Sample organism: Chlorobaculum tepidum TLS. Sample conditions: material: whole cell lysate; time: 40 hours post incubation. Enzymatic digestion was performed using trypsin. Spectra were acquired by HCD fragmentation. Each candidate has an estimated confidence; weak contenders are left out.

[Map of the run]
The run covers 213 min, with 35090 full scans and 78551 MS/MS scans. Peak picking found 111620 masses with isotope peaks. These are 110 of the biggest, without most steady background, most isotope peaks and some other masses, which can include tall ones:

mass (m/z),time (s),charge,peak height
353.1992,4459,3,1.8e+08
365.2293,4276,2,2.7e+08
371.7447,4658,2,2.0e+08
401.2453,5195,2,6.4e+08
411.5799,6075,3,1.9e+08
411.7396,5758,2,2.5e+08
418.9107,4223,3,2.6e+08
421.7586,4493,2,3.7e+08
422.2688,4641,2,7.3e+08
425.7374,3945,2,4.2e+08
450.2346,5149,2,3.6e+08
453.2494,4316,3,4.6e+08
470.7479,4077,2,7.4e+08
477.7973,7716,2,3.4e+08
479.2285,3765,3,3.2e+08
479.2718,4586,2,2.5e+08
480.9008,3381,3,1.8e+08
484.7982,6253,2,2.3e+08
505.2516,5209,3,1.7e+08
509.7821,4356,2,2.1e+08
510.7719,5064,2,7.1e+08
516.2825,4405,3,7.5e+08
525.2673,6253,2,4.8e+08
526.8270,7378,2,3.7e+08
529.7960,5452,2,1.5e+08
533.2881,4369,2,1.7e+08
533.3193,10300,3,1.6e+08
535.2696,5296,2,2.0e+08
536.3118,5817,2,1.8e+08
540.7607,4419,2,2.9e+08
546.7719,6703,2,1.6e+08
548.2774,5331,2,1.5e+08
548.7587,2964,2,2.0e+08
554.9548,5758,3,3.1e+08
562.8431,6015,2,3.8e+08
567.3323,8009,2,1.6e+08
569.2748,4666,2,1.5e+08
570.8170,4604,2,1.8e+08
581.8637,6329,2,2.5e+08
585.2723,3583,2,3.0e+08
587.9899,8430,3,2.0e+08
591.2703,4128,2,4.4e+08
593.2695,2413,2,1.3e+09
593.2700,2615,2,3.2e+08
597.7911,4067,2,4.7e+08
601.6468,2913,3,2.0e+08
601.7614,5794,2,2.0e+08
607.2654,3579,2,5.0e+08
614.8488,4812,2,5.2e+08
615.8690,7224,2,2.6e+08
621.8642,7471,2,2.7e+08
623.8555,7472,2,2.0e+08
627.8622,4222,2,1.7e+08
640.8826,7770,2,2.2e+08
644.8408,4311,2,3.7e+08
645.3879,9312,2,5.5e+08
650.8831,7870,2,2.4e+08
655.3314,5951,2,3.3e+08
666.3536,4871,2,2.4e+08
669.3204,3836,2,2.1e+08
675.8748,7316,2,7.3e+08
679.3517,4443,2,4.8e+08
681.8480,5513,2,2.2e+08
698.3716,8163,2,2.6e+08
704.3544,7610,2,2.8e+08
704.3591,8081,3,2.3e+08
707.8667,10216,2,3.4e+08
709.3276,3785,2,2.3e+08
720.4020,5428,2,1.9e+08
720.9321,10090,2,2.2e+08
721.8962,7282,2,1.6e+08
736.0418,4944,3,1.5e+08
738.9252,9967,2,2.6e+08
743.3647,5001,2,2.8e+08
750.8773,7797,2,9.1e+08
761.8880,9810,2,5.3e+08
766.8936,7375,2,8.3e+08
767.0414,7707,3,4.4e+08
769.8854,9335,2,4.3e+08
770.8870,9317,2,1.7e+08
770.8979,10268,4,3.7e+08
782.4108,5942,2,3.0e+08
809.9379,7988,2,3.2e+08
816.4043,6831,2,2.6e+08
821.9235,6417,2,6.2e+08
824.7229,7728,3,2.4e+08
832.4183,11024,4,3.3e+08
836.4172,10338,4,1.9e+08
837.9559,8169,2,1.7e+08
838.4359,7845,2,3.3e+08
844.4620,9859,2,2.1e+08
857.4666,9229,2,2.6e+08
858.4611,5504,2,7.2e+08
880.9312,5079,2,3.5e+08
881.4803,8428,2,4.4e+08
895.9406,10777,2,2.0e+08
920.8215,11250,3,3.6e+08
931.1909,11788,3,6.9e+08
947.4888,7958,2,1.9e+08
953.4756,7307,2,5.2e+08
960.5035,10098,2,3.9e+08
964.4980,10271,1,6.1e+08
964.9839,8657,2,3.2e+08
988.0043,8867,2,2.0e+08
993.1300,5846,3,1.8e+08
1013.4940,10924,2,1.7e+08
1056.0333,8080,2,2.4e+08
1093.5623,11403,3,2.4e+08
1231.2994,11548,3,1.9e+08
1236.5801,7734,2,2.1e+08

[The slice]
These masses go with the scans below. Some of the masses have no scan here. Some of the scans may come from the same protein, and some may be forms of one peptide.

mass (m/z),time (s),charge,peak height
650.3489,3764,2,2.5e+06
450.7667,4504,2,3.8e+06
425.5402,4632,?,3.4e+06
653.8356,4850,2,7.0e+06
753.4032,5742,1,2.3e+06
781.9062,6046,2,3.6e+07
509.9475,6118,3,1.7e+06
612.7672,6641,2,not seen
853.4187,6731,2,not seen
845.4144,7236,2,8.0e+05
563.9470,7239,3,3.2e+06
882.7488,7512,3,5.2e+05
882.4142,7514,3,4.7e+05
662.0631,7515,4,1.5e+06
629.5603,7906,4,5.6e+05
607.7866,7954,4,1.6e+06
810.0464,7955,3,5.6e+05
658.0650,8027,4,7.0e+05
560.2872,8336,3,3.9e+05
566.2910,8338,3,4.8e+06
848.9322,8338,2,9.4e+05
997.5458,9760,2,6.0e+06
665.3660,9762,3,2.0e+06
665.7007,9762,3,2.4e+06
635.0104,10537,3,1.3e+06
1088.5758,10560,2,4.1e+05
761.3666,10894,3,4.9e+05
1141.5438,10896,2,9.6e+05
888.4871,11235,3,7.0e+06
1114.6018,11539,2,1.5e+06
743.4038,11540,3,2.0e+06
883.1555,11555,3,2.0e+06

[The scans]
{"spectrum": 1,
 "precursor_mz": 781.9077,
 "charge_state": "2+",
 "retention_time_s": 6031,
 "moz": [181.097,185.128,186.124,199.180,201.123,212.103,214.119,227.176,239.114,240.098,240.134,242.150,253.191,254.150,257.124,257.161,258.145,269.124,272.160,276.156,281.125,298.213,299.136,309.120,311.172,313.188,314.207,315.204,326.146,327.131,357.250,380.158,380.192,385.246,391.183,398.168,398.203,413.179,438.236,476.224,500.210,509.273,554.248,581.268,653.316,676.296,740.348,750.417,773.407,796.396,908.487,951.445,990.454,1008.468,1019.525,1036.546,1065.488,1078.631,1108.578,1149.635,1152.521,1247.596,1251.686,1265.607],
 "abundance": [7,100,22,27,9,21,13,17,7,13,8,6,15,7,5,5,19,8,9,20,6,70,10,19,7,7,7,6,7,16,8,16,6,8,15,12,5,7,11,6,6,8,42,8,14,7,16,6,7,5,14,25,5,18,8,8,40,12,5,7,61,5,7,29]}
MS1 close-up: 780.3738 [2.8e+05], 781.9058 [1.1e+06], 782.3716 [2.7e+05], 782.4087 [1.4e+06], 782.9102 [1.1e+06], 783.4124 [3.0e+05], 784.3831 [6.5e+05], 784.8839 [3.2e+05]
Proposed peptides:
1. AIILSGGPNSVYDEK | 99%
Source protein: GMP synthase [glutamine-hydrolyzing] (guaA, Q8KFZ5)
Explained peaks: b2 = 185.128; internal-II-CO = 199.180; internal-LS = 201.123; internal-PN = 212.103; internal-II = 227.176; y2-H2O = 258.145; internal-GPN = 269.124; y2 = 276.156; internal-PNS-H2O = 281.125; b3 = 298.213; internal-PNS = 299.136; internal-ILS = 314.207; internal-GGPN = 326.146; y3 = 391.183; internal-PNSV = 398.203; y8^2 = 476.224; y4 = 554.248; y5 = 653.316; internal-PNSVYD = 676.296; y6 = 740.348; y8 = 951.445; y9-H2O = 990.454; y9 = 1008.468; y10 = 1065.488; y11 = 1152.521; y12-H2O = 1247.596; y12 = 1265.607
Likely also present: QQSALQSAIQAYQK (2+), giving b2 = 257.124; y3 = 438.236; y4 = 509.273; y6 = 750.417; y8 = 908.487; y9 = 1036.546; y10 = 1149.635

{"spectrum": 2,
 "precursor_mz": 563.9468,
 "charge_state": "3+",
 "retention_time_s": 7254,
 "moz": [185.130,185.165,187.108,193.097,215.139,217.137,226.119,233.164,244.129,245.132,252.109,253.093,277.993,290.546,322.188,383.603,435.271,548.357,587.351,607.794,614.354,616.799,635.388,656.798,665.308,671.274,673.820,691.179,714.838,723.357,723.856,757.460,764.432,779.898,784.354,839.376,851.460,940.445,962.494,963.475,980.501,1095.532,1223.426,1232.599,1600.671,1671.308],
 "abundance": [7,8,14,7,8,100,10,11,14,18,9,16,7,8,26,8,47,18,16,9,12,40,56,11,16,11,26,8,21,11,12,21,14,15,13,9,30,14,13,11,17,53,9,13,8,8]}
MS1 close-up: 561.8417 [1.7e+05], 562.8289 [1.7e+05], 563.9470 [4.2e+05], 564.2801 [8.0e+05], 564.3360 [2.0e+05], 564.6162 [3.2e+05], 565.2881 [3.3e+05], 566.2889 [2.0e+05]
Proposed peptides:
1. MLVNHDESESLLFR | 99%
Source protein: GMP synthase [glutamine-hydrolyzing] (guaA, Q8KFZ5)
Explained peaks: a2 = 217.137; b2 = 245.132; internal-NH = 252.109; internal-HD = 253.093; y2 = 322.188; y3 = 435.271; y4 = 548.357; y10-H2O^2 = 607.794; y10^2 = 616.799; y5 = 635.388; y11-NH3^2 = 665.308; y11^2 = 673.820; y12-NH3^2 = 714.838; y12^2 = 723.357; y12^2+i = 723.856; y6 = 764.432; y13^2 = 779.898; b7 = 839.376; y7 = 851.460; y8-H2O = 962.494; y8-NH3 = 963.475; y8 = 980.501; y9 = 1095.532; y10 = 1232.599

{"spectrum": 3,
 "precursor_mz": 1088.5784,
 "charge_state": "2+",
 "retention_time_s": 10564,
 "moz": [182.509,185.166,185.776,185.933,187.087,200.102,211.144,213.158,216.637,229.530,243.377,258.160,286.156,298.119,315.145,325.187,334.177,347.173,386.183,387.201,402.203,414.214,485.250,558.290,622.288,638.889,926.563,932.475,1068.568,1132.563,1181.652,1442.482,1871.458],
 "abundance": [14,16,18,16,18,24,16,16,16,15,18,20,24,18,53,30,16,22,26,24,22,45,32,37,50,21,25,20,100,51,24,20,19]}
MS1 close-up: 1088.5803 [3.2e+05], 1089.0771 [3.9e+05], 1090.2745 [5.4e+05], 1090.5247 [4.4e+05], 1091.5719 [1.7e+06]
Proposed peptides:
1. VWQAFSVLLPVQSVGVM[+15.9949]GDK | 90%
Source protein: GMP synthase [glutamine-hydrolyzing] (guaA, Q8KFZ5)
Explained peaks: a2 = 258.160; b2 = 286.156; internal-PVQ = 325.187; internal-FSV = 334.177; internal-QAF = 347.173; internal-WQA = 386.183; b3 = 414.214; b4 = 485.250; y6-CH4SO = 558.290; y6 = 622.288; y11-CH4SO = 1068.568; y11 = 1132.563; y12-CH4SO = 1181.652

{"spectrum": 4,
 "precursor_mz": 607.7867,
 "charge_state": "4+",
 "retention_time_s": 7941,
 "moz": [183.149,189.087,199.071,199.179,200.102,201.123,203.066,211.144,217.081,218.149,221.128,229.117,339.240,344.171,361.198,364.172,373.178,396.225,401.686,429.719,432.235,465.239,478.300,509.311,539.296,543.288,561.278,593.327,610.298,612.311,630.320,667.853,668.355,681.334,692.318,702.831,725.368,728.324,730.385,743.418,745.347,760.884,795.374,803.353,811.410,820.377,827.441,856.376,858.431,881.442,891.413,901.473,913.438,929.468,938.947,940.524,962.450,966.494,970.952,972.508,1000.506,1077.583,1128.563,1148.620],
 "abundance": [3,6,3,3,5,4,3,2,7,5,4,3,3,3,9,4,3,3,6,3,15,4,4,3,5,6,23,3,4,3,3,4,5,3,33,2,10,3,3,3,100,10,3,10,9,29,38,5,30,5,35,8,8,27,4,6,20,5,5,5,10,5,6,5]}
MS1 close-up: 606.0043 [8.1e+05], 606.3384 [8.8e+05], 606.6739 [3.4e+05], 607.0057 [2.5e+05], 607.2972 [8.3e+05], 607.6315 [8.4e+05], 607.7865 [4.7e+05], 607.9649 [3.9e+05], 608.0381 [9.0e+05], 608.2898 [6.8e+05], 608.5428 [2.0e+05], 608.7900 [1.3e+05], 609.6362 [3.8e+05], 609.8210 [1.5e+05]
Proposed peptides:
1. AVESTDGM[+15.9949]TADWAHLPHDFLAK | 99%
Source protein: GMP synthase [glutamine-hydrolyzing] (guaA, Q8KFZ5)
Explained peaks: y2-NH3 = 201.123; y2 = 218.149; y4 = 478.300; y9^2 = 539.296; y5 = 593.327; internal-PHDFL = 610.298; y11^2 = 667.853; y11^2+i = 668.355; internal-PHDFLA = 681.334; y12^2 = 725.368; y6 = 730.385; y13^2 = 760.884; y14^2 = 811.410; y7 = 827.441; y16-CH4SO^2 = 881.442; y16^2 = 913.438; y17-CH4SO^2 = 938.947; y8 = 940.524; y17^2 = 970.952; y9 = 1077.583; y10 = 1148.620
Likely also present: RGLSESDIAAQMEAWR (3+), giving y2 = 361.198; y3 = 432.235; b5 = 543.288; y4 = 561.278; b6 = 630.320; y5 = 692.318; b7 = 745.347; y6 = 820.377; b8 = 858.431; y7 = 891.413; b9 = 929.468; y8 = 962.450; b10 = 1000.506; b11 = 1128.563

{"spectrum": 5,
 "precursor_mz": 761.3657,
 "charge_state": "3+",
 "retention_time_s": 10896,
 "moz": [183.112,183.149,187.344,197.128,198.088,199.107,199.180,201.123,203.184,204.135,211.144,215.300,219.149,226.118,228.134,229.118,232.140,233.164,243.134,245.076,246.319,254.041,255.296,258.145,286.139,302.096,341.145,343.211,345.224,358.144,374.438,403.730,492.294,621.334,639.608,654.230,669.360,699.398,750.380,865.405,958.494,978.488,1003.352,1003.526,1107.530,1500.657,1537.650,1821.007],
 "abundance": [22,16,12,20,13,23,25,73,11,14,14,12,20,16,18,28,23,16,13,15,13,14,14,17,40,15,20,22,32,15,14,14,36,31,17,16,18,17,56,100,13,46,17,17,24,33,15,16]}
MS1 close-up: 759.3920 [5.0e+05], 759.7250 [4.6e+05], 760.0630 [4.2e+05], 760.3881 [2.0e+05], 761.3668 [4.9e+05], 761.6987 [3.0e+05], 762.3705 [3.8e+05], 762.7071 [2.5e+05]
Proposed peptides:
1. DGLVGNLLDDYEIDEEFLGR | 99%
Source protein: Uncharacterized protein (CT1889, Q8KBA0)
Explained peaks: internal-LD-CO = 201.123; internal-NL = 228.134; internal-LD = 229.118; y2 = 232.140; internal-EI = 243.134; internal-DE = 245.076; a3 = 258.145; b3 = 286.139; y3 = 345.224; y4 = 492.294; y5 = 621.334; b7 = 669.360; y6 = 750.380; y7 = 865.405; y8 = 978.488; y9 = 1107.530; y12 = 1500.657

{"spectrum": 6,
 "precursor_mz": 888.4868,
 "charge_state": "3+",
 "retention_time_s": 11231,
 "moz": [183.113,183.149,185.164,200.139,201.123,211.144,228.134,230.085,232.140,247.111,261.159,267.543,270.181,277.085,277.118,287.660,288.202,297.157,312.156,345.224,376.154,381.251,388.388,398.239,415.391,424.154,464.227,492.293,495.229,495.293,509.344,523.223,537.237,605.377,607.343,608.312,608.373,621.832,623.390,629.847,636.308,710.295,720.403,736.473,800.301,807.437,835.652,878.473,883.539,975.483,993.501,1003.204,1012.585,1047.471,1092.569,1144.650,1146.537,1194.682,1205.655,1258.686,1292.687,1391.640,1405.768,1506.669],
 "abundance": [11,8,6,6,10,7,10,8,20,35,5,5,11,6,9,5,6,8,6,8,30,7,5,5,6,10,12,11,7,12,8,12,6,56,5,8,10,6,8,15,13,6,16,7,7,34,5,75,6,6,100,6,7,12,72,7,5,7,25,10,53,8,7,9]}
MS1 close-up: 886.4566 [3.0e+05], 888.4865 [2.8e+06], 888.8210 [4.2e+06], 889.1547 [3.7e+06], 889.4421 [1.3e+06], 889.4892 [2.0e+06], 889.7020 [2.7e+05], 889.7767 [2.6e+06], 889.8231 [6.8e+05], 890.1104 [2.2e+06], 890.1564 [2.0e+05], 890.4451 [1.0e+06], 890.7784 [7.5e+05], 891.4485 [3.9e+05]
Proposed peptides:
1. VM[+15.9949]EFLKPLGLNISLVDASDLFLGR | 99%
Source protein: GMP synthase [glutamine-hydrolyzing] (guaA, Q8KFZ5)
Explained peaks: b2-CH4SO = 183.113; internal-PL-CO = 183.149; internal-LN-CO = 200.139; internal-IS = 201.123; internal-PL = 211.144; internal-LN = 228.134; y2 = 232.140; b2 = 247.111; internal-FL = 261.159; internal-M[+15.9949]E = 277.085; internal-EF = 277.118; b3-CH4SO = 312.156; y3 = 345.224; b3 = 376.154; internal-PLGL = 381.251; internal-LGLN = 398.239; internal-M[+15.9949]EF = 424.154; y4 = 492.293; a4 = 495.229; internal-PLGLN = 495.293; b4 = 523.223; internal-M[+15.9949]EFL = 537.237; y5 = 605.377; a5 = 608.312; internal-PLGLNI = 608.373; b11^2 = 629.847; b5 = 636.308; y6 = 720.403; y7 = 807.437; y8 = 878.473; y9-H2O = 975.483; y9 = 993.501; y10 = 1092.569; b10 = 1144.650; b11-CH4SO = 1194.682; y11 = 1205.655; b11 = 1258.686; y12 = 1292.687; y13 = 1405.768
Likely also present: GVLYVDSLSLLDSSAVSHIMDAMSR (3+), giving b3 = 270.181; y4 = 464.227; y6 = 710.295; y9 = 1047.471; y10 = 1146.537; y13 = 1391.640; y14 = 1506.669

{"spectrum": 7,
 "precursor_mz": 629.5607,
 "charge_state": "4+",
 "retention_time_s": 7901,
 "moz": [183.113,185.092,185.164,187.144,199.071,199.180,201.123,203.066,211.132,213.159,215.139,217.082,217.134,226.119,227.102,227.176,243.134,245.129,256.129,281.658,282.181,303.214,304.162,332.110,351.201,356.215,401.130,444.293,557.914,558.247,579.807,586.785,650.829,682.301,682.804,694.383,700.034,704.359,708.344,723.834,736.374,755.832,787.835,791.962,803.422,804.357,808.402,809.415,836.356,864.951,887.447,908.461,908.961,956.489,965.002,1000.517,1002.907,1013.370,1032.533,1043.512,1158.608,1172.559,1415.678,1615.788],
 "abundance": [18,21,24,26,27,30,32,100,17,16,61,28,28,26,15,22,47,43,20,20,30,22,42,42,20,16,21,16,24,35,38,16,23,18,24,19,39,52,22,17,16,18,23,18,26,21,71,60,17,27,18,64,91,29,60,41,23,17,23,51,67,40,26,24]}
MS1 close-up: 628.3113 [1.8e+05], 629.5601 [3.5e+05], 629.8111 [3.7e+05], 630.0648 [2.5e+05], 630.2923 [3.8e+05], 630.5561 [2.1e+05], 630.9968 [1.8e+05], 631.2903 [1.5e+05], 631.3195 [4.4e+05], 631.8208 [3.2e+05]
Proposed peptides:
1. SDESPALSLSIDKESFDDYIKR | 99%
Source protein: Uncharacterized protein (CT1889, Q8KBA0)
Explained peaks: b2 = 203.066; internal-SPA = 256.129; internal-PAL = 282.181; y2 = 303.214; b3 = 332.110; b4-H2O = 401.130; y9^2 = 586.785; y10^2 = 650.829; b7-H2O = 682.301; y5 = 694.383; y11^2 = 708.344; y13^2 = 808.402; y6 = 809.415; y14^2 = 864.951; y15^2 = 908.461; y15^2+i = 908.961; y7 = 956.489; y16^2 = 965.002; y17^2 = 1000.517; y8 = 1043.512; y9 = 1172.559; y11 = 1415.678; y13 = 1615.788

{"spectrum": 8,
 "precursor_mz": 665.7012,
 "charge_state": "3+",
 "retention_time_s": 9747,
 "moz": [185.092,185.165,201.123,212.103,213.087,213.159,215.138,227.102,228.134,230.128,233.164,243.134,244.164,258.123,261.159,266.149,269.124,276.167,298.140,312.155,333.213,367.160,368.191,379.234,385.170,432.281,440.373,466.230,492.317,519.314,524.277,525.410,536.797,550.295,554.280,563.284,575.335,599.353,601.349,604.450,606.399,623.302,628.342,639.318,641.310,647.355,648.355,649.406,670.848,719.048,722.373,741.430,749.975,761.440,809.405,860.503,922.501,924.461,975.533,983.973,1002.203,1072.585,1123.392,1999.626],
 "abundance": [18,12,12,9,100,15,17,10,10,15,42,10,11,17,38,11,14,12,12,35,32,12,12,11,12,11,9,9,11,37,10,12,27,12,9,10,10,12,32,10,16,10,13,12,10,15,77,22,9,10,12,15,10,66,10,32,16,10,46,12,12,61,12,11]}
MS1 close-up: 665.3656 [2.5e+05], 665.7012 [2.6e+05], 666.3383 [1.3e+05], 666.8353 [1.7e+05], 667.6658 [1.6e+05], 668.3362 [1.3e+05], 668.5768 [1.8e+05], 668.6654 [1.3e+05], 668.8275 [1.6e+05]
Proposed peptides:
1. FLVQGTLYPDVIESVSVK isolated at M+1 | 99%
Source protein: GMP synthase [glutamine-hydrolyzing] (guaA, Q8KFZ5)
Explained peaks: internal-PD-CO = 185.092; internal-LV-CO = 185.165; internal-PD = 213.087; internal-LV = 213.159; internal-TL = 215.138; internal-VQ = 228.134; a2 = 233.164; internal-IE = 243.134; b2 = 261.159; internal-PDV = 312.155; y3 = 333.213; y4 = 432.281; y5 = 519.314; y10^2 = 536.797; internal-PDVIE = 554.280; b6-H2O = 628.342; internal-PDVIES = 641.310; y6 = 648.355; b7-H2O = 741.430; y7 = 761.440; y8 = 860.503; b8 = 922.501; y9 = 975.533; y10 = 1072.585

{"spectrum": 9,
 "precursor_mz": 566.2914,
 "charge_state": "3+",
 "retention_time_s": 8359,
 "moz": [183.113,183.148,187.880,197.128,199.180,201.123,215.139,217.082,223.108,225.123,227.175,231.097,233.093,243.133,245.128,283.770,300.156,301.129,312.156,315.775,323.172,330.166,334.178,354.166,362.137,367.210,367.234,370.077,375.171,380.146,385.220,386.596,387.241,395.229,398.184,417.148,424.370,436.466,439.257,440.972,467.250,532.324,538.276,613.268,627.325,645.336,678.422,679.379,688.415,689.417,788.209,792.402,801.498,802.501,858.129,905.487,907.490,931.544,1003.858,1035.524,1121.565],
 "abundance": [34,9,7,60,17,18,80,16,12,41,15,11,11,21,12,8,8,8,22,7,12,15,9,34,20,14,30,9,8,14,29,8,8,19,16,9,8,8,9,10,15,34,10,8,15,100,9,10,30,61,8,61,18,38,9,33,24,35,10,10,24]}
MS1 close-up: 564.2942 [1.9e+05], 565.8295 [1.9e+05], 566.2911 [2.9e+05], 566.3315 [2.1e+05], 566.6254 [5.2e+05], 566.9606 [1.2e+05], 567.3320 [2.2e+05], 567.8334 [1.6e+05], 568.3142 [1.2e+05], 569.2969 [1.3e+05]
Proposed peptides:
1. EIGIYSEIFPYHTK | 99%
Source protein: GMP synthase [glutamine-hydrolyzing] (guaA, Q8KFZ5)
Explained peaks: a2 = 215.139; b2-H2O = 225.123; b2 = 243.133; b3 = 300.156; y5^2 = 323.172; internal-GIY = 334.178; internal-YSE-H2O = 362.137; y3-H2O = 367.210; internal-YSE = 380.146; y3 = 385.220; b4-H2O = 395.229; internal-PYH = 398.184; y5-H2O = 627.325; y5 = 645.336; y6 = 792.402; y7 = 905.487; y9 = 1121.565
Likely also present: VTEIGVPFLR (2+), giving b2 = 201.123; b3 = 330.166; y4 = 532.324; y6 = 688.415; y7 = 801.498

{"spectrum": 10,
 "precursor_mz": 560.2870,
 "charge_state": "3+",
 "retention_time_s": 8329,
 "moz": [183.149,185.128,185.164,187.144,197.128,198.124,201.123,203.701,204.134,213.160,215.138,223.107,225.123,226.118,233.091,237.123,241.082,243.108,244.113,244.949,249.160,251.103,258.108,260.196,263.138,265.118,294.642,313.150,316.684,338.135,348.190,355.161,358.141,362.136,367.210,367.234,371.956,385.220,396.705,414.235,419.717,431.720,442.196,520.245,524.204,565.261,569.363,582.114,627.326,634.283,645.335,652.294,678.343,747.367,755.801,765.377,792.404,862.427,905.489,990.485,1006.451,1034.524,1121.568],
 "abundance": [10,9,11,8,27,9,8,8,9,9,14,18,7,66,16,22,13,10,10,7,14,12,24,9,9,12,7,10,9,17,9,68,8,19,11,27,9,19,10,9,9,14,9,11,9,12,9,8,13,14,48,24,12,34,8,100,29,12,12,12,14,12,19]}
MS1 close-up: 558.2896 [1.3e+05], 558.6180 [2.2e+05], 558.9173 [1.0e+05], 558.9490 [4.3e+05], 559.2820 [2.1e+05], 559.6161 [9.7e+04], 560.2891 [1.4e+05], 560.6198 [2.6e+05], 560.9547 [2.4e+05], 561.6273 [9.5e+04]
Compared with scan 9, the neutral mass is about 18.01 Da lighter. Shared peaks include scan 9's y3, y6, y7 and y9. Moved by the same mass: scan 9's b2 to 225.123.
Proposed peptides:
1. [-18.0106]-EIGIYSEIFPYHTK | 70%
2. anything else | 30%
Source protein: GMP synthase [glutamine-hydrolyzing] (guaA, Q8KFZ5), if the peptide is right
Explained peaks: a2 = 197.128; b2 = 225.123; y3-H2O = 367.210; y3 = 385.220; y6^2 = 396.705; y6 = 792.404; y7 = 905.489; b9 = 1034.524; y9 = 1121.568

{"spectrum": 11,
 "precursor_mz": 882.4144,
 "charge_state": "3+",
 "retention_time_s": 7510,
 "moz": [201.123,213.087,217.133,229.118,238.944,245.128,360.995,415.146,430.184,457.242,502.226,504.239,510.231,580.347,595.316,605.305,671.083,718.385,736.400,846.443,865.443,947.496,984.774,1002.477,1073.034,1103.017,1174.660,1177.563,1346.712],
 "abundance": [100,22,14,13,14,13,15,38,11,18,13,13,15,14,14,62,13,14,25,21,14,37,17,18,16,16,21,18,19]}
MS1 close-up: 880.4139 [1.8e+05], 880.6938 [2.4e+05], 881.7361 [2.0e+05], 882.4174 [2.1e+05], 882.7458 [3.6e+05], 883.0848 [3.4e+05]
Proposed peptides:
1. DIPDSDVWM[+15.9949]SHGDKVTQLPEGFR | 90%
Source protein: GMP synthase [glutamine-hydrolyzing] (guaA, Q8KFZ5)
Explained peaks: a2 = 201.123; internal-PD = 213.087; b2 = 229.118; internal-PDSD = 415.146; y5 = 605.305; y6 = 718.385; y7 = 846.443; y8 = 947.496; y19^2 = 1103.017; y10 = 1174.660; y12 = 1346.712

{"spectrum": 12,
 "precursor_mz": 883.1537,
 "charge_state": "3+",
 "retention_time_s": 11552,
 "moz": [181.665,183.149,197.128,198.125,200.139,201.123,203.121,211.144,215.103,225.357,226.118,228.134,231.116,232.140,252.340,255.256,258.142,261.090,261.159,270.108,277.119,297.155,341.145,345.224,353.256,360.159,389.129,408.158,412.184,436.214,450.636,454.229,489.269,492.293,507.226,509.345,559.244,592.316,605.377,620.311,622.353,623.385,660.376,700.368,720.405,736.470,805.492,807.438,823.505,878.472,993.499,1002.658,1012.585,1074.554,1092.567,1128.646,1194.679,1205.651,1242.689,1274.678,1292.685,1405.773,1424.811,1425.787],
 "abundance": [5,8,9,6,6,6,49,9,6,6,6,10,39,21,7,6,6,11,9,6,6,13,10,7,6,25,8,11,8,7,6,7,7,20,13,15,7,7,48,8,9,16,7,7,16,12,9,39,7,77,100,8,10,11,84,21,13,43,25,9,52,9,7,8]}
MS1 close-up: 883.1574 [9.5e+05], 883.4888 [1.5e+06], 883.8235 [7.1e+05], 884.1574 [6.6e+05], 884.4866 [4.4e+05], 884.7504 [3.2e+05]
Against scan 6, the neutral mass is about 16.00 Da lighter. Shared peaks include scan 6's y6, y7, y8, y9, y10, y11, y12 and y13. Moved by the same mass: scan 6's b2 to 231.116, b3 to 360.159, b4 to 507.226, b5 to 620.311, b10 to 1128.646.
Proposed peptides:
1. VMEFLKPLGLNISLVDASDLFLGR | 99%
Source protein: GMP synthase [glutamine-hydrolyzing] (guaA, Q8KFZ5)
Explained peaks: internal-PL-CO = 183.149; internal-LN-CO = 200.139; internal-IS = 201.123; a2 = 203.121; internal-PL = 211.144; internal-VD = 215.103; internal-LN = 228.134; b2 = 231.116; y2 = 232.140; internal-ME = 261.090; internal-FL = 261.159; internal-EF = 277.119; y3 = 345.224; b3 = 360.159; internal-DASD = 389.129; internal-MEF = 408.158; internal-DLFL = 489.269; y4 = 492.293; b4 = 507.226; a5 = 592.316; y5 = 605.377; b5 = 620.311; y6 = 720.405; y7 = 807.438; y8 = 878.472; y9 = 993.499; y10-H2O = 1074.554; y10 = 1092.567; b10 = 1128.646; y11 = 1205.651; b11 = 1242.689; y12 = 1292.685; y13 = 1405.773; b13-NH3 = 1425.787

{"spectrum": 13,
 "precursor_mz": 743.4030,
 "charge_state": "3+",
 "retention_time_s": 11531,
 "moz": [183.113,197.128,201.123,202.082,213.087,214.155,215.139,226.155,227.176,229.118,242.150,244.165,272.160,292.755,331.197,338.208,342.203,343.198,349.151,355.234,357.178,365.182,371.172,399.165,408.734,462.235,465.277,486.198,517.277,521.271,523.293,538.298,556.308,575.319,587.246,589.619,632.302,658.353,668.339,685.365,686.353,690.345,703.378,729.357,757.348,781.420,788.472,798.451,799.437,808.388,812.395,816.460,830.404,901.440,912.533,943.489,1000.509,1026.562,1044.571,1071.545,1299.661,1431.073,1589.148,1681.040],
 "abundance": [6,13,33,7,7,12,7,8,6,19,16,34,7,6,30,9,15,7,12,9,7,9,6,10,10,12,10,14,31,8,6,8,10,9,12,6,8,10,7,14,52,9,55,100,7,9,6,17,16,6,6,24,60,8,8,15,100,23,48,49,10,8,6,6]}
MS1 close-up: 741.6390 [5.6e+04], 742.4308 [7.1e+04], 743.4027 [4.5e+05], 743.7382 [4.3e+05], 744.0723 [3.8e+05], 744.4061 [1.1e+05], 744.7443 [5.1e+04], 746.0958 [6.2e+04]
Proposed peptides:
1. QLLSNFLIDIAGITPDWSPK | 99%
Source protein: GMP synthase [glutamine-hydrolyzing] (guaA, Q8KFZ5)
Explained peaks: internal-LS-H2O = 183.113; internal-IT-H2O = 197.128; internal-LS = 201.123; internal-SN = 202.082; internal-PD = 213.087; a2 = 214.155; internal-IT = 215.139; y2-H2O = 226.155; internal-LL = 227.176; internal-ID = 229.118; b2 = 242.150; y2 = 244.165; internal-GIT = 272.160; y3 = 331.197; b3-NH3 = 338.208; internal-LID = 342.203; internal-AGIT = 343.198; internal-SNF = 349.151; b3 = 355.234; internal-DIAG = 357.178; y6^2 = 365.182; internal-WSP = 371.172; internal-PDW = 399.165; internal-LSNF = 462.235; internal-PDWS = 486.198; y4 = 517.277; b5-H2O = 538.298; b5 = 556.308; y5 = 632.302; b6-H2O = 685.365; b6-NH3 = 686.353; b6 = 703.378; y6 = 729.357; b7-H2O = 798.451; b7-NH3 = 799.437; y7-H2O = 812.395; b7 = 816.460; y7 = 830.404; y8 = 943.489; y9 = 1000.509; b9-H2O = 1026.562; b9 = 1044.571; y10 = 1071.545; y12 = 1299.661

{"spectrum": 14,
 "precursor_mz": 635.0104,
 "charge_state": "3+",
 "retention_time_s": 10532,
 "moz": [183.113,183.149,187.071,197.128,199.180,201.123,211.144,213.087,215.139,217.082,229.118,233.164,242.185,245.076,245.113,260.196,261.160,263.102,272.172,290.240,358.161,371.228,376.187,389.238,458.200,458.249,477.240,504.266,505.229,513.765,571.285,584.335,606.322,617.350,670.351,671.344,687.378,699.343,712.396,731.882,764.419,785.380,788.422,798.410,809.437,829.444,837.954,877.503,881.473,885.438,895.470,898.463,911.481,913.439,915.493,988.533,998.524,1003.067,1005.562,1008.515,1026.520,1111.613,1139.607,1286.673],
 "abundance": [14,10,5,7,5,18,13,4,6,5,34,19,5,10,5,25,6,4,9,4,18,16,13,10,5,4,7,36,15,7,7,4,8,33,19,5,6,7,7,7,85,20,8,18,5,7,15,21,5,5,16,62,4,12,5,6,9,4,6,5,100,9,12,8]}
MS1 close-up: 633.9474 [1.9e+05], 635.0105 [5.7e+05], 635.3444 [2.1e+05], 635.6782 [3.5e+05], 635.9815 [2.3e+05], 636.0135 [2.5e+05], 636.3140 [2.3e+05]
Proposed peptides:
1. LDVLRDADQIFIDELK | 99%
Source protein: GMP synthase [glutamine-hydrolyzing] (guaA, Q8KFZ5)
Explained peaks: internal-DA = 187.071; a2 = 201.123; internal-DE-CO = 217.082; b2 = 229.118; internal-IF-CO = 233.164; y2-H2O = 242.185; internal-DE = 245.076; y2 = 260.196; internal-IF = 261.160; internal-IDE = 358.161; y3-H2O = 371.228; internal-FID = 376.187; y3 = 389.238; internal-RDAD = 458.200; y4 = 504.266; internal-FIDE = 505.229; b9^2 = 513.765; y5 = 617.350; b6 = 712.396; y12^2 = 731.882; y6 = 764.419; y13^2 = 788.422; y14-NH3^2 = 829.444; y14^2 = 837.954; y7 = 877.503; y15^2 = 895.470; b8 = 898.463; y8-NH3 = 988.533; a9 = 998.524; y8 = 1005.562; b9-H2O = 1008.515; b9 = 1026.520; a10 = 1111.613; b10 = 1139.607; b11 = 1286.673

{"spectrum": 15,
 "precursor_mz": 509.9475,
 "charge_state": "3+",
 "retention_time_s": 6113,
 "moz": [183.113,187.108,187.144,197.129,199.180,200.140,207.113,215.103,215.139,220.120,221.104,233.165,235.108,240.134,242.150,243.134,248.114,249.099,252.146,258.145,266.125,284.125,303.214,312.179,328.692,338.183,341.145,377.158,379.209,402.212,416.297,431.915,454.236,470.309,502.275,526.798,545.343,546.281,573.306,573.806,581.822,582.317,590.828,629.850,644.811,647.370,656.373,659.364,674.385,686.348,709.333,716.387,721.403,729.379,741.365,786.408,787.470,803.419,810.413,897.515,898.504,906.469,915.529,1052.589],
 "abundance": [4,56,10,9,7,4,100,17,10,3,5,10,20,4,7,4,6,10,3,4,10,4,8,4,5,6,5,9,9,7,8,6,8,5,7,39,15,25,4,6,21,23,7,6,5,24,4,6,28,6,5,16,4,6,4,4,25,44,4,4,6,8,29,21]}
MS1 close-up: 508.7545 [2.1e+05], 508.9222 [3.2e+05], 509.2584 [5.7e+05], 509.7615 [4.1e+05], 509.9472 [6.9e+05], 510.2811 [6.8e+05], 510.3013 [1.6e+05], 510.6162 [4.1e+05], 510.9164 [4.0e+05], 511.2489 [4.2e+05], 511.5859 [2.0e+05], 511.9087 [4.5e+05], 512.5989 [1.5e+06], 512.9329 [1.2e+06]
Proposed peptides:
1. SFIQHQIEEIKR | 99%
Source protein: GMP synthase [glutamine-hydrolyzing] (guaA, Q8KFZ5)
Explained peaks: y3-NH3^2 = 200.140; a2 = 207.113; internal-IE-CO = 215.139; b2 = 235.108; internal-IQ = 242.150; internal-IE = 243.134; internal-QH = 266.125; y2 = 303.214; y5-H2O^2 = 328.692; internal-IQH = 379.209; y3 = 416.297; y10^3 = 431.915; y8^2 = 526.798; y4 = 545.343; y9-H2O^2 = 581.822; y9-NH3^2 = 582.317; y9^2 = 590.828; y10^2 = 647.370; y5-H2O = 656.373; y5 = 674.385; b6 = 741.365; y6 = 787.470; y7-H2O = 897.515; y7-NH3 = 898.504; y7 = 915.529; y8 = 1052.589

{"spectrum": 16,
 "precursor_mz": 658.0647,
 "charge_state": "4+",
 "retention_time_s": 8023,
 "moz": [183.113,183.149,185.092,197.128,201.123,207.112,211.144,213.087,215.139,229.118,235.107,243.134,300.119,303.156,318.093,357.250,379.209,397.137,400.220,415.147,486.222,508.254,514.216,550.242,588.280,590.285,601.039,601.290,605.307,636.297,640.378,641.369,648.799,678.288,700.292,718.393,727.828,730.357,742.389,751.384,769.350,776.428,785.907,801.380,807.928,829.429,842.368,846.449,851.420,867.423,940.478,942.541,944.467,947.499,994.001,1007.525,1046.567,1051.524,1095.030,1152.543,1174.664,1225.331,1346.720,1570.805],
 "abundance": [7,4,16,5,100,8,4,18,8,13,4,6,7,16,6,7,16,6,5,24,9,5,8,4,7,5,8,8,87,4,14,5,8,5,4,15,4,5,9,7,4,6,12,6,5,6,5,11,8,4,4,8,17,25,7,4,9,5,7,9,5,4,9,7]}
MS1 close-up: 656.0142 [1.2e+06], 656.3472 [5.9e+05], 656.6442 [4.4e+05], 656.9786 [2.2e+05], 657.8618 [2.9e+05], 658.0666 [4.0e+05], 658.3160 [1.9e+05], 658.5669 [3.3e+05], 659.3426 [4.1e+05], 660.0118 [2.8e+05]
Against scan 11, this peptide measures about 15.99 Da lighter. Recurring here: scan 11's b2, y5, y6, y7, y8, y10 and y12. Shifted by that mass, divided by the ion's charge: that scan's y19^2 to 1095.030.
Proposed peptides:
1. DIPDSDVWMSHGDKVTQLPEGFR | 99%
Source protein: GMP synthase [glutamine-hydrolyzing] (guaA, Q8KFZ5)
Explained peaks: internal-IP-CO = 183.149; internal-PD-CO = 185.092; a2 = 201.123; internal-IP = 211.144; internal-PD = 213.087; b2 = 229.118; internal-PDS = 300.119; y5^2 = 303.156; internal-DSD = 318.093; y3 = 379.209; internal-GDKV = 400.220; internal-PDSD = 415.147; y4 = 508.254; internal-PDSDV = 514.216; y5-NH3 = 588.280; y21^4 = 601.039; y21^4+i = 601.290; y5 = 605.307; internal-PDSDVW = 700.292; y6 = 718.393; y19^3 = 730.357; y13^2 = 742.389; y14^2 = 785.907; y7-NH3 = 829.429; y7 = 846.449; y15^2 = 851.420; y16^2 = 944.467; y8 = 947.499; y17^2 = 994.001; y9 = 1046.567; y18^2 = 1051.524; y19^2 = 1095.030; y20^2 = 1152.543; y10 = 1174.664; y12 = 1346.720; y14 = 1570.805

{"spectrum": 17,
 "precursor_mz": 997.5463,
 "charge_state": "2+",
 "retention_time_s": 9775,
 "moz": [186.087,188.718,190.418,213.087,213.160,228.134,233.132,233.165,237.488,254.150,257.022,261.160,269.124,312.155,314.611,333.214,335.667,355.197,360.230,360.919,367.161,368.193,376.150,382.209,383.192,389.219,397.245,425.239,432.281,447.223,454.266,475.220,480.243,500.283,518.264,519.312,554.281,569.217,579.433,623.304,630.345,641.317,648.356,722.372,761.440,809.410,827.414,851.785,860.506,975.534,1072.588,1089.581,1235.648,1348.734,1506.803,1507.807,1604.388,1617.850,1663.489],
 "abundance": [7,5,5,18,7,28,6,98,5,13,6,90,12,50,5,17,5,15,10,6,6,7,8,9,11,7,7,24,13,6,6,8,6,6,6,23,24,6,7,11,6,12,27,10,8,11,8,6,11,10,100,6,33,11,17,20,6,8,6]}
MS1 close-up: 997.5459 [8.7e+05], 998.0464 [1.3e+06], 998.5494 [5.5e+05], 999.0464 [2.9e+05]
Proposed peptides:
1. FLVQGTLYPDVIESVSVK | 99%
Source protein: GMP synthase [glutamine-hydrolyzing] (guaA, Q8KFZ5)
Explained peaks: internal-QG = 186.087; internal-PD = 213.087; internal-LV = 213.160; internal-VQ = 228.134; a2 = 233.165; b2 = 261.160; internal-PDV = 312.155; y3 = 333.214; b3 = 360.230; internal-YPD = 376.150; internal-PDVI = 425.239; y4 = 432.281; internal-YPDV = 475.220; y5 = 519.312; internal-PDVIE = 554.281; y6-H2O = 630.345; internal-PDVIES = 641.317; y6 = 648.356; y7 = 761.440; y8 = 860.506; y9 = 975.534; y10 = 1072.588; y11 = 1235.648; y12 = 1348.734; y14 = 1506.803; y14+i = 1507.807

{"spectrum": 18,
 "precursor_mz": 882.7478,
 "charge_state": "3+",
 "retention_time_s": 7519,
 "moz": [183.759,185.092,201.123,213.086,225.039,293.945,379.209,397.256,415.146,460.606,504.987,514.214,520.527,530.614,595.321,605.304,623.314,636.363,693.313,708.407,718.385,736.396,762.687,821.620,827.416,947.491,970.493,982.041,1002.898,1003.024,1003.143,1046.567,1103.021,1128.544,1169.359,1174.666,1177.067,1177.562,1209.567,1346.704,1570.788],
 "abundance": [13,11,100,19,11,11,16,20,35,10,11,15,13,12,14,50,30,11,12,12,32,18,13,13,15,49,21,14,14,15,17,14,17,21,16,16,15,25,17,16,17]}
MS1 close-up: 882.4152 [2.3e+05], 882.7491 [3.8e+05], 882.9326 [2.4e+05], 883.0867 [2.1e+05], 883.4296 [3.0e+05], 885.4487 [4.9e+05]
Proposed peptides:
1. DIPDSDVWM[+15.9949]SHGDKVTQLPEGFR isolated at M+1 | 70%
2. DIPDSDVW[+15.9949]MSHGDKVTQLPEGFR isolated at M+1 | 20%
Source protein: GMP synthase [glutamine-hydrolyzing] (guaA, Q8KFZ5)
Explained peaks under the best match: a2 = 201.123; y3 = 379.209; internal-PDSD = 415.146; internal-PDSDV = 514.214; y5 = 605.304; y6 = 718.385; y8 = 947.491; y9 = 1046.567; y19^2 = 1103.021; y10 = 1174.666; y12 = 1346.704; y14 = 1570.788

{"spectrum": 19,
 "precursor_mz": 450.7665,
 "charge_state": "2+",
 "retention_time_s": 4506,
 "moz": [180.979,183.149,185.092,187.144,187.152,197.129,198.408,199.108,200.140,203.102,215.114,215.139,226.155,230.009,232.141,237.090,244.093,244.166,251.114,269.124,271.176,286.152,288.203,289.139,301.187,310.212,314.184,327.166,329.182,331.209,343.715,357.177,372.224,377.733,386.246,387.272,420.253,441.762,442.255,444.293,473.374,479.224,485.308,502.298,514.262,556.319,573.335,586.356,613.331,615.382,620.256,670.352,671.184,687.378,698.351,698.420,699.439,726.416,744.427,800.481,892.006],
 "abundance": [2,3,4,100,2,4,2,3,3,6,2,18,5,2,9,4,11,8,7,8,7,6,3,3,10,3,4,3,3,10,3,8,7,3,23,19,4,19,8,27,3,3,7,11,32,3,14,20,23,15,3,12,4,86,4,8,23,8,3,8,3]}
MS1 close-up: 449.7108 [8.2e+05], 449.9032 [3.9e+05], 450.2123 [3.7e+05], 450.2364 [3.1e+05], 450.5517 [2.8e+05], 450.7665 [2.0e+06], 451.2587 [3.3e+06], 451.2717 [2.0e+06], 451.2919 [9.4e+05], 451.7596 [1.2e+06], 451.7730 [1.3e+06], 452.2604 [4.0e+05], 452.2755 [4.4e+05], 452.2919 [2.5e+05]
Proposed peptides:
1. ERLDVLR | 99%
Source protein: GMP synthase [glutamine-hydrolyzing] (guaA, Q8KFZ5)
Explained peaks: b2-NH3 = 269.124; y2-NH3 = 271.176; b2 = 286.152; y2 = 288.203; y6-NH3^2 = 377.733; y6^2 = 386.246; y3 = 387.272; precursor-H2O^2 = 441.762; precursor-NH3^2 = 442.255; y4 = 502.298; b4 = 514.262; b5 = 613.331; y5 = 615.382; a6 = 698.420; b6 = 726.416
Likely also present: TLNELVGR (2+), giving b2 = 215.139; y2 = 232.141; b3 = 329.182; y3 = 331.209; y4 = 444.293; y5 = 573.335; y6 = 687.378

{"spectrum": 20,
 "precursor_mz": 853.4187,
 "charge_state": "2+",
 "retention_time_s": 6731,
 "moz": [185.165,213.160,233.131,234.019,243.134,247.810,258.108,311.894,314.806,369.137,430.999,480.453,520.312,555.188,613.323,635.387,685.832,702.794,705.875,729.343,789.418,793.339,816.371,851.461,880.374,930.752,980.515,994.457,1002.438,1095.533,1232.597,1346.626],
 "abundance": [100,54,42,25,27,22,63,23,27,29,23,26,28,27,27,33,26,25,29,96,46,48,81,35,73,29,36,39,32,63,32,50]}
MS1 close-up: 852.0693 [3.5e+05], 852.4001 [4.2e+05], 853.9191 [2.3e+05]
Against scan 2, the neutral mass is about 16.00 Da heavier. The peaks in common include that scan's y5, y7, y8, y9 and y10.
Proposed peptides:
1. M[+15.9949]LVNHDESESLLFR | 90%
Source protein: GMP synthase [glutamine-hydrolyzing] (guaA, Q8KFZ5)
Explained peaks: a2 = 233.131; y5 = 635.387; y7 = 851.461; y8 = 980.515; y9 = 1095.533; y10 = 1232.597; y11 = 1346.626

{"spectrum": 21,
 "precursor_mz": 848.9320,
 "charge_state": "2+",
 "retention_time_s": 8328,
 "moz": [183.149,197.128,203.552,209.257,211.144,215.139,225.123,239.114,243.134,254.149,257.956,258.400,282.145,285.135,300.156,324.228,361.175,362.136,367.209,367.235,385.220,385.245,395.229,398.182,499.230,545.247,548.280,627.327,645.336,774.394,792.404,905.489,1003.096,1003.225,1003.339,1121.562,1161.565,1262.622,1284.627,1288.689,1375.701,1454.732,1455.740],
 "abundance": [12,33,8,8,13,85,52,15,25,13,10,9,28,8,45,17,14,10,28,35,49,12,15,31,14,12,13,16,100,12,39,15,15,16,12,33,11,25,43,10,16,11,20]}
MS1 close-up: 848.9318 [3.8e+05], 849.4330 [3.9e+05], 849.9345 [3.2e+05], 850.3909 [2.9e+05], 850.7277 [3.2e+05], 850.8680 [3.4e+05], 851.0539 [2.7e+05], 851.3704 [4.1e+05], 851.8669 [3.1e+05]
Same neutral mass as scan 9, in a different charge state. Recurring here: that scan's b2, b3, y3, y5, y6, y7 and y9.
Proposed peptides:
1. EIGIYSEIFPYHTK | 99%
Source protein: GMP synthase [glutamine-hydrolyzing] (guaA, Q8KFZ5)
Explained peaks: a2 = 215.139; b2-H2O = 225.123; internal-HT = 239.114; b2 = 243.134; b3-H2O = 282.145; b3 = 300.156; y3-H2O = 367.209; y3 = 385.220; b4-H2O = 395.229; internal-PYH = 398.182; internal-PYHT = 499.230; internal-FPYH = 545.247; y4 = 548.280; y5-H2O = 627.327; y5 = 645.336; y6-H2O = 774.394; y6 = 792.404; y7 = 905.489; y9 = 1121.562; y10 = 1284.627; y12 = 1454.732

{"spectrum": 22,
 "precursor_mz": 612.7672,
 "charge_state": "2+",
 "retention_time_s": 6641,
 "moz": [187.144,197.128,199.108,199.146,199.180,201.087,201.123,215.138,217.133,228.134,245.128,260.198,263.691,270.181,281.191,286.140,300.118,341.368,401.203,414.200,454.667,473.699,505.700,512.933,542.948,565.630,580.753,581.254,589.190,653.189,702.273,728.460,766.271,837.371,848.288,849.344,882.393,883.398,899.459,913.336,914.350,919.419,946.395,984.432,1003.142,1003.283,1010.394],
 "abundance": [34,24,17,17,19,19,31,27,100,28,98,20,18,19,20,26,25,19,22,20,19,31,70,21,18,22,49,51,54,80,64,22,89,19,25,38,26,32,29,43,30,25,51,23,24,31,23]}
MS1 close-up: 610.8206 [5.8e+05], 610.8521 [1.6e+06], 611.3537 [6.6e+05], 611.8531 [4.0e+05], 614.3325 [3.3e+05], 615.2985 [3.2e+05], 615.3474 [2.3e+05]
Proposed peptides: no peptide assigned

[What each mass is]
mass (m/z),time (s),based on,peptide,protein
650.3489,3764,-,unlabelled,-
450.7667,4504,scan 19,ERLDVLR,guaA
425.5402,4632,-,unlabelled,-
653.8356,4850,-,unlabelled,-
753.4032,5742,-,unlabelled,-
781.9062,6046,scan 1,AIILSGGPNSVYDEK,guaA
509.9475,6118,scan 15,SFIQHQIEEIKR,guaA
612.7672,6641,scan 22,unlabelled,-
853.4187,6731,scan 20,M[+15.9949]LVNHDESESLLFR,guaA
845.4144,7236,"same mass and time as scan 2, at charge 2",MLVNHDESESLLFR,guaA
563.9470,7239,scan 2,MLVNHDESESLLFR,guaA
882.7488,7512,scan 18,DIPDSDVWM[+15.9949]SHGDKVTQLPEGFR isolated at M+1 (site uncertain),guaA
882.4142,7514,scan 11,DIPDSDVWM[+15.9949]SHGDKVTQLPEGFR,guaA
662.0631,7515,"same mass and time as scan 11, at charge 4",DIPDSDVWM[+15.9949]SHGDKVTQLPEGFR,guaA
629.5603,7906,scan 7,SDESPALSLSIDKESFDDYIKR,Uncharacterized protein (Q8KBA0)
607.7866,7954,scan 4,AVESTDGM[+15.9949]TADWAHLPHDFLAK,guaA
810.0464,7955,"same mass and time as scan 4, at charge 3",AVESTDGM[+15.9949]TADWAHLPHDFLAK,guaA
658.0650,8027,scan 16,DIPDSDVWMSHGDKVTQLPEGFR,guaA
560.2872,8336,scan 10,[-18.0106]-EIGIYSEIFPYHTK (uncertain),"guaA, if the peptide is right"
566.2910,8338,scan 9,EIGIYSEIFPYHTK,guaA
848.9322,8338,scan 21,EIGIYSEIFPYHTK,guaA
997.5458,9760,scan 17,FLVQGTLYPDVIESVSVK,guaA
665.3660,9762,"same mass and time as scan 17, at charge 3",FLVQGTLYPDVIESVSVK,guaA
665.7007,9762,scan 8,FLVQGTLYPDVIESVSVK isolated at M+1,guaA
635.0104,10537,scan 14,LDVLRDADQIFIDELK,guaA
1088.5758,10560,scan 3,VWQAFSVLLPVQSVGVM[+15.9949]GDK,guaA
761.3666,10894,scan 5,DGLVGNLLDDYEIDEEFLGR,Uncharacterized protein (Q8KBA0)
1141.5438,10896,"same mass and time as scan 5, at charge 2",DGLVGNLLDDYEIDEEFLGR,Uncharacterized protein (Q8KBA0)
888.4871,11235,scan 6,VM[+15.9949]EFLKPLGLNISLVDASDLFLGR,guaA
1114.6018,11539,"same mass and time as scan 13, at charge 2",QLLSNFLIDIAGITPDWSPK,guaA
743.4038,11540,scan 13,QLLSNFLIDIAGITPDWSPK,guaA
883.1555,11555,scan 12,VMEFLKPLGLNISLVDASDLFLGR,guaA

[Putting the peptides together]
- Scans 1, 2, 3, 4, 6, 8, 9, 11, 12, 13, 14, 15, 16, 17, 18, 19, 20 and 21: 12 peptides of GMP synthase [glutamine-hydrolyzing] (guaA, Q8KFZ5). These scans cover residues 27-40, 51-65, 111-147, 188-219, 269-292, 323-340, 410-427, 435-454 and 465-486 of its 516 residues. Scan 10 may belong here too.
- Scans 5 and 7: 2 peptides of Uncharacterized protein (CT1889, Q8KBA0). These scans cover residues 76-95 and 186-207 of its 264 residues.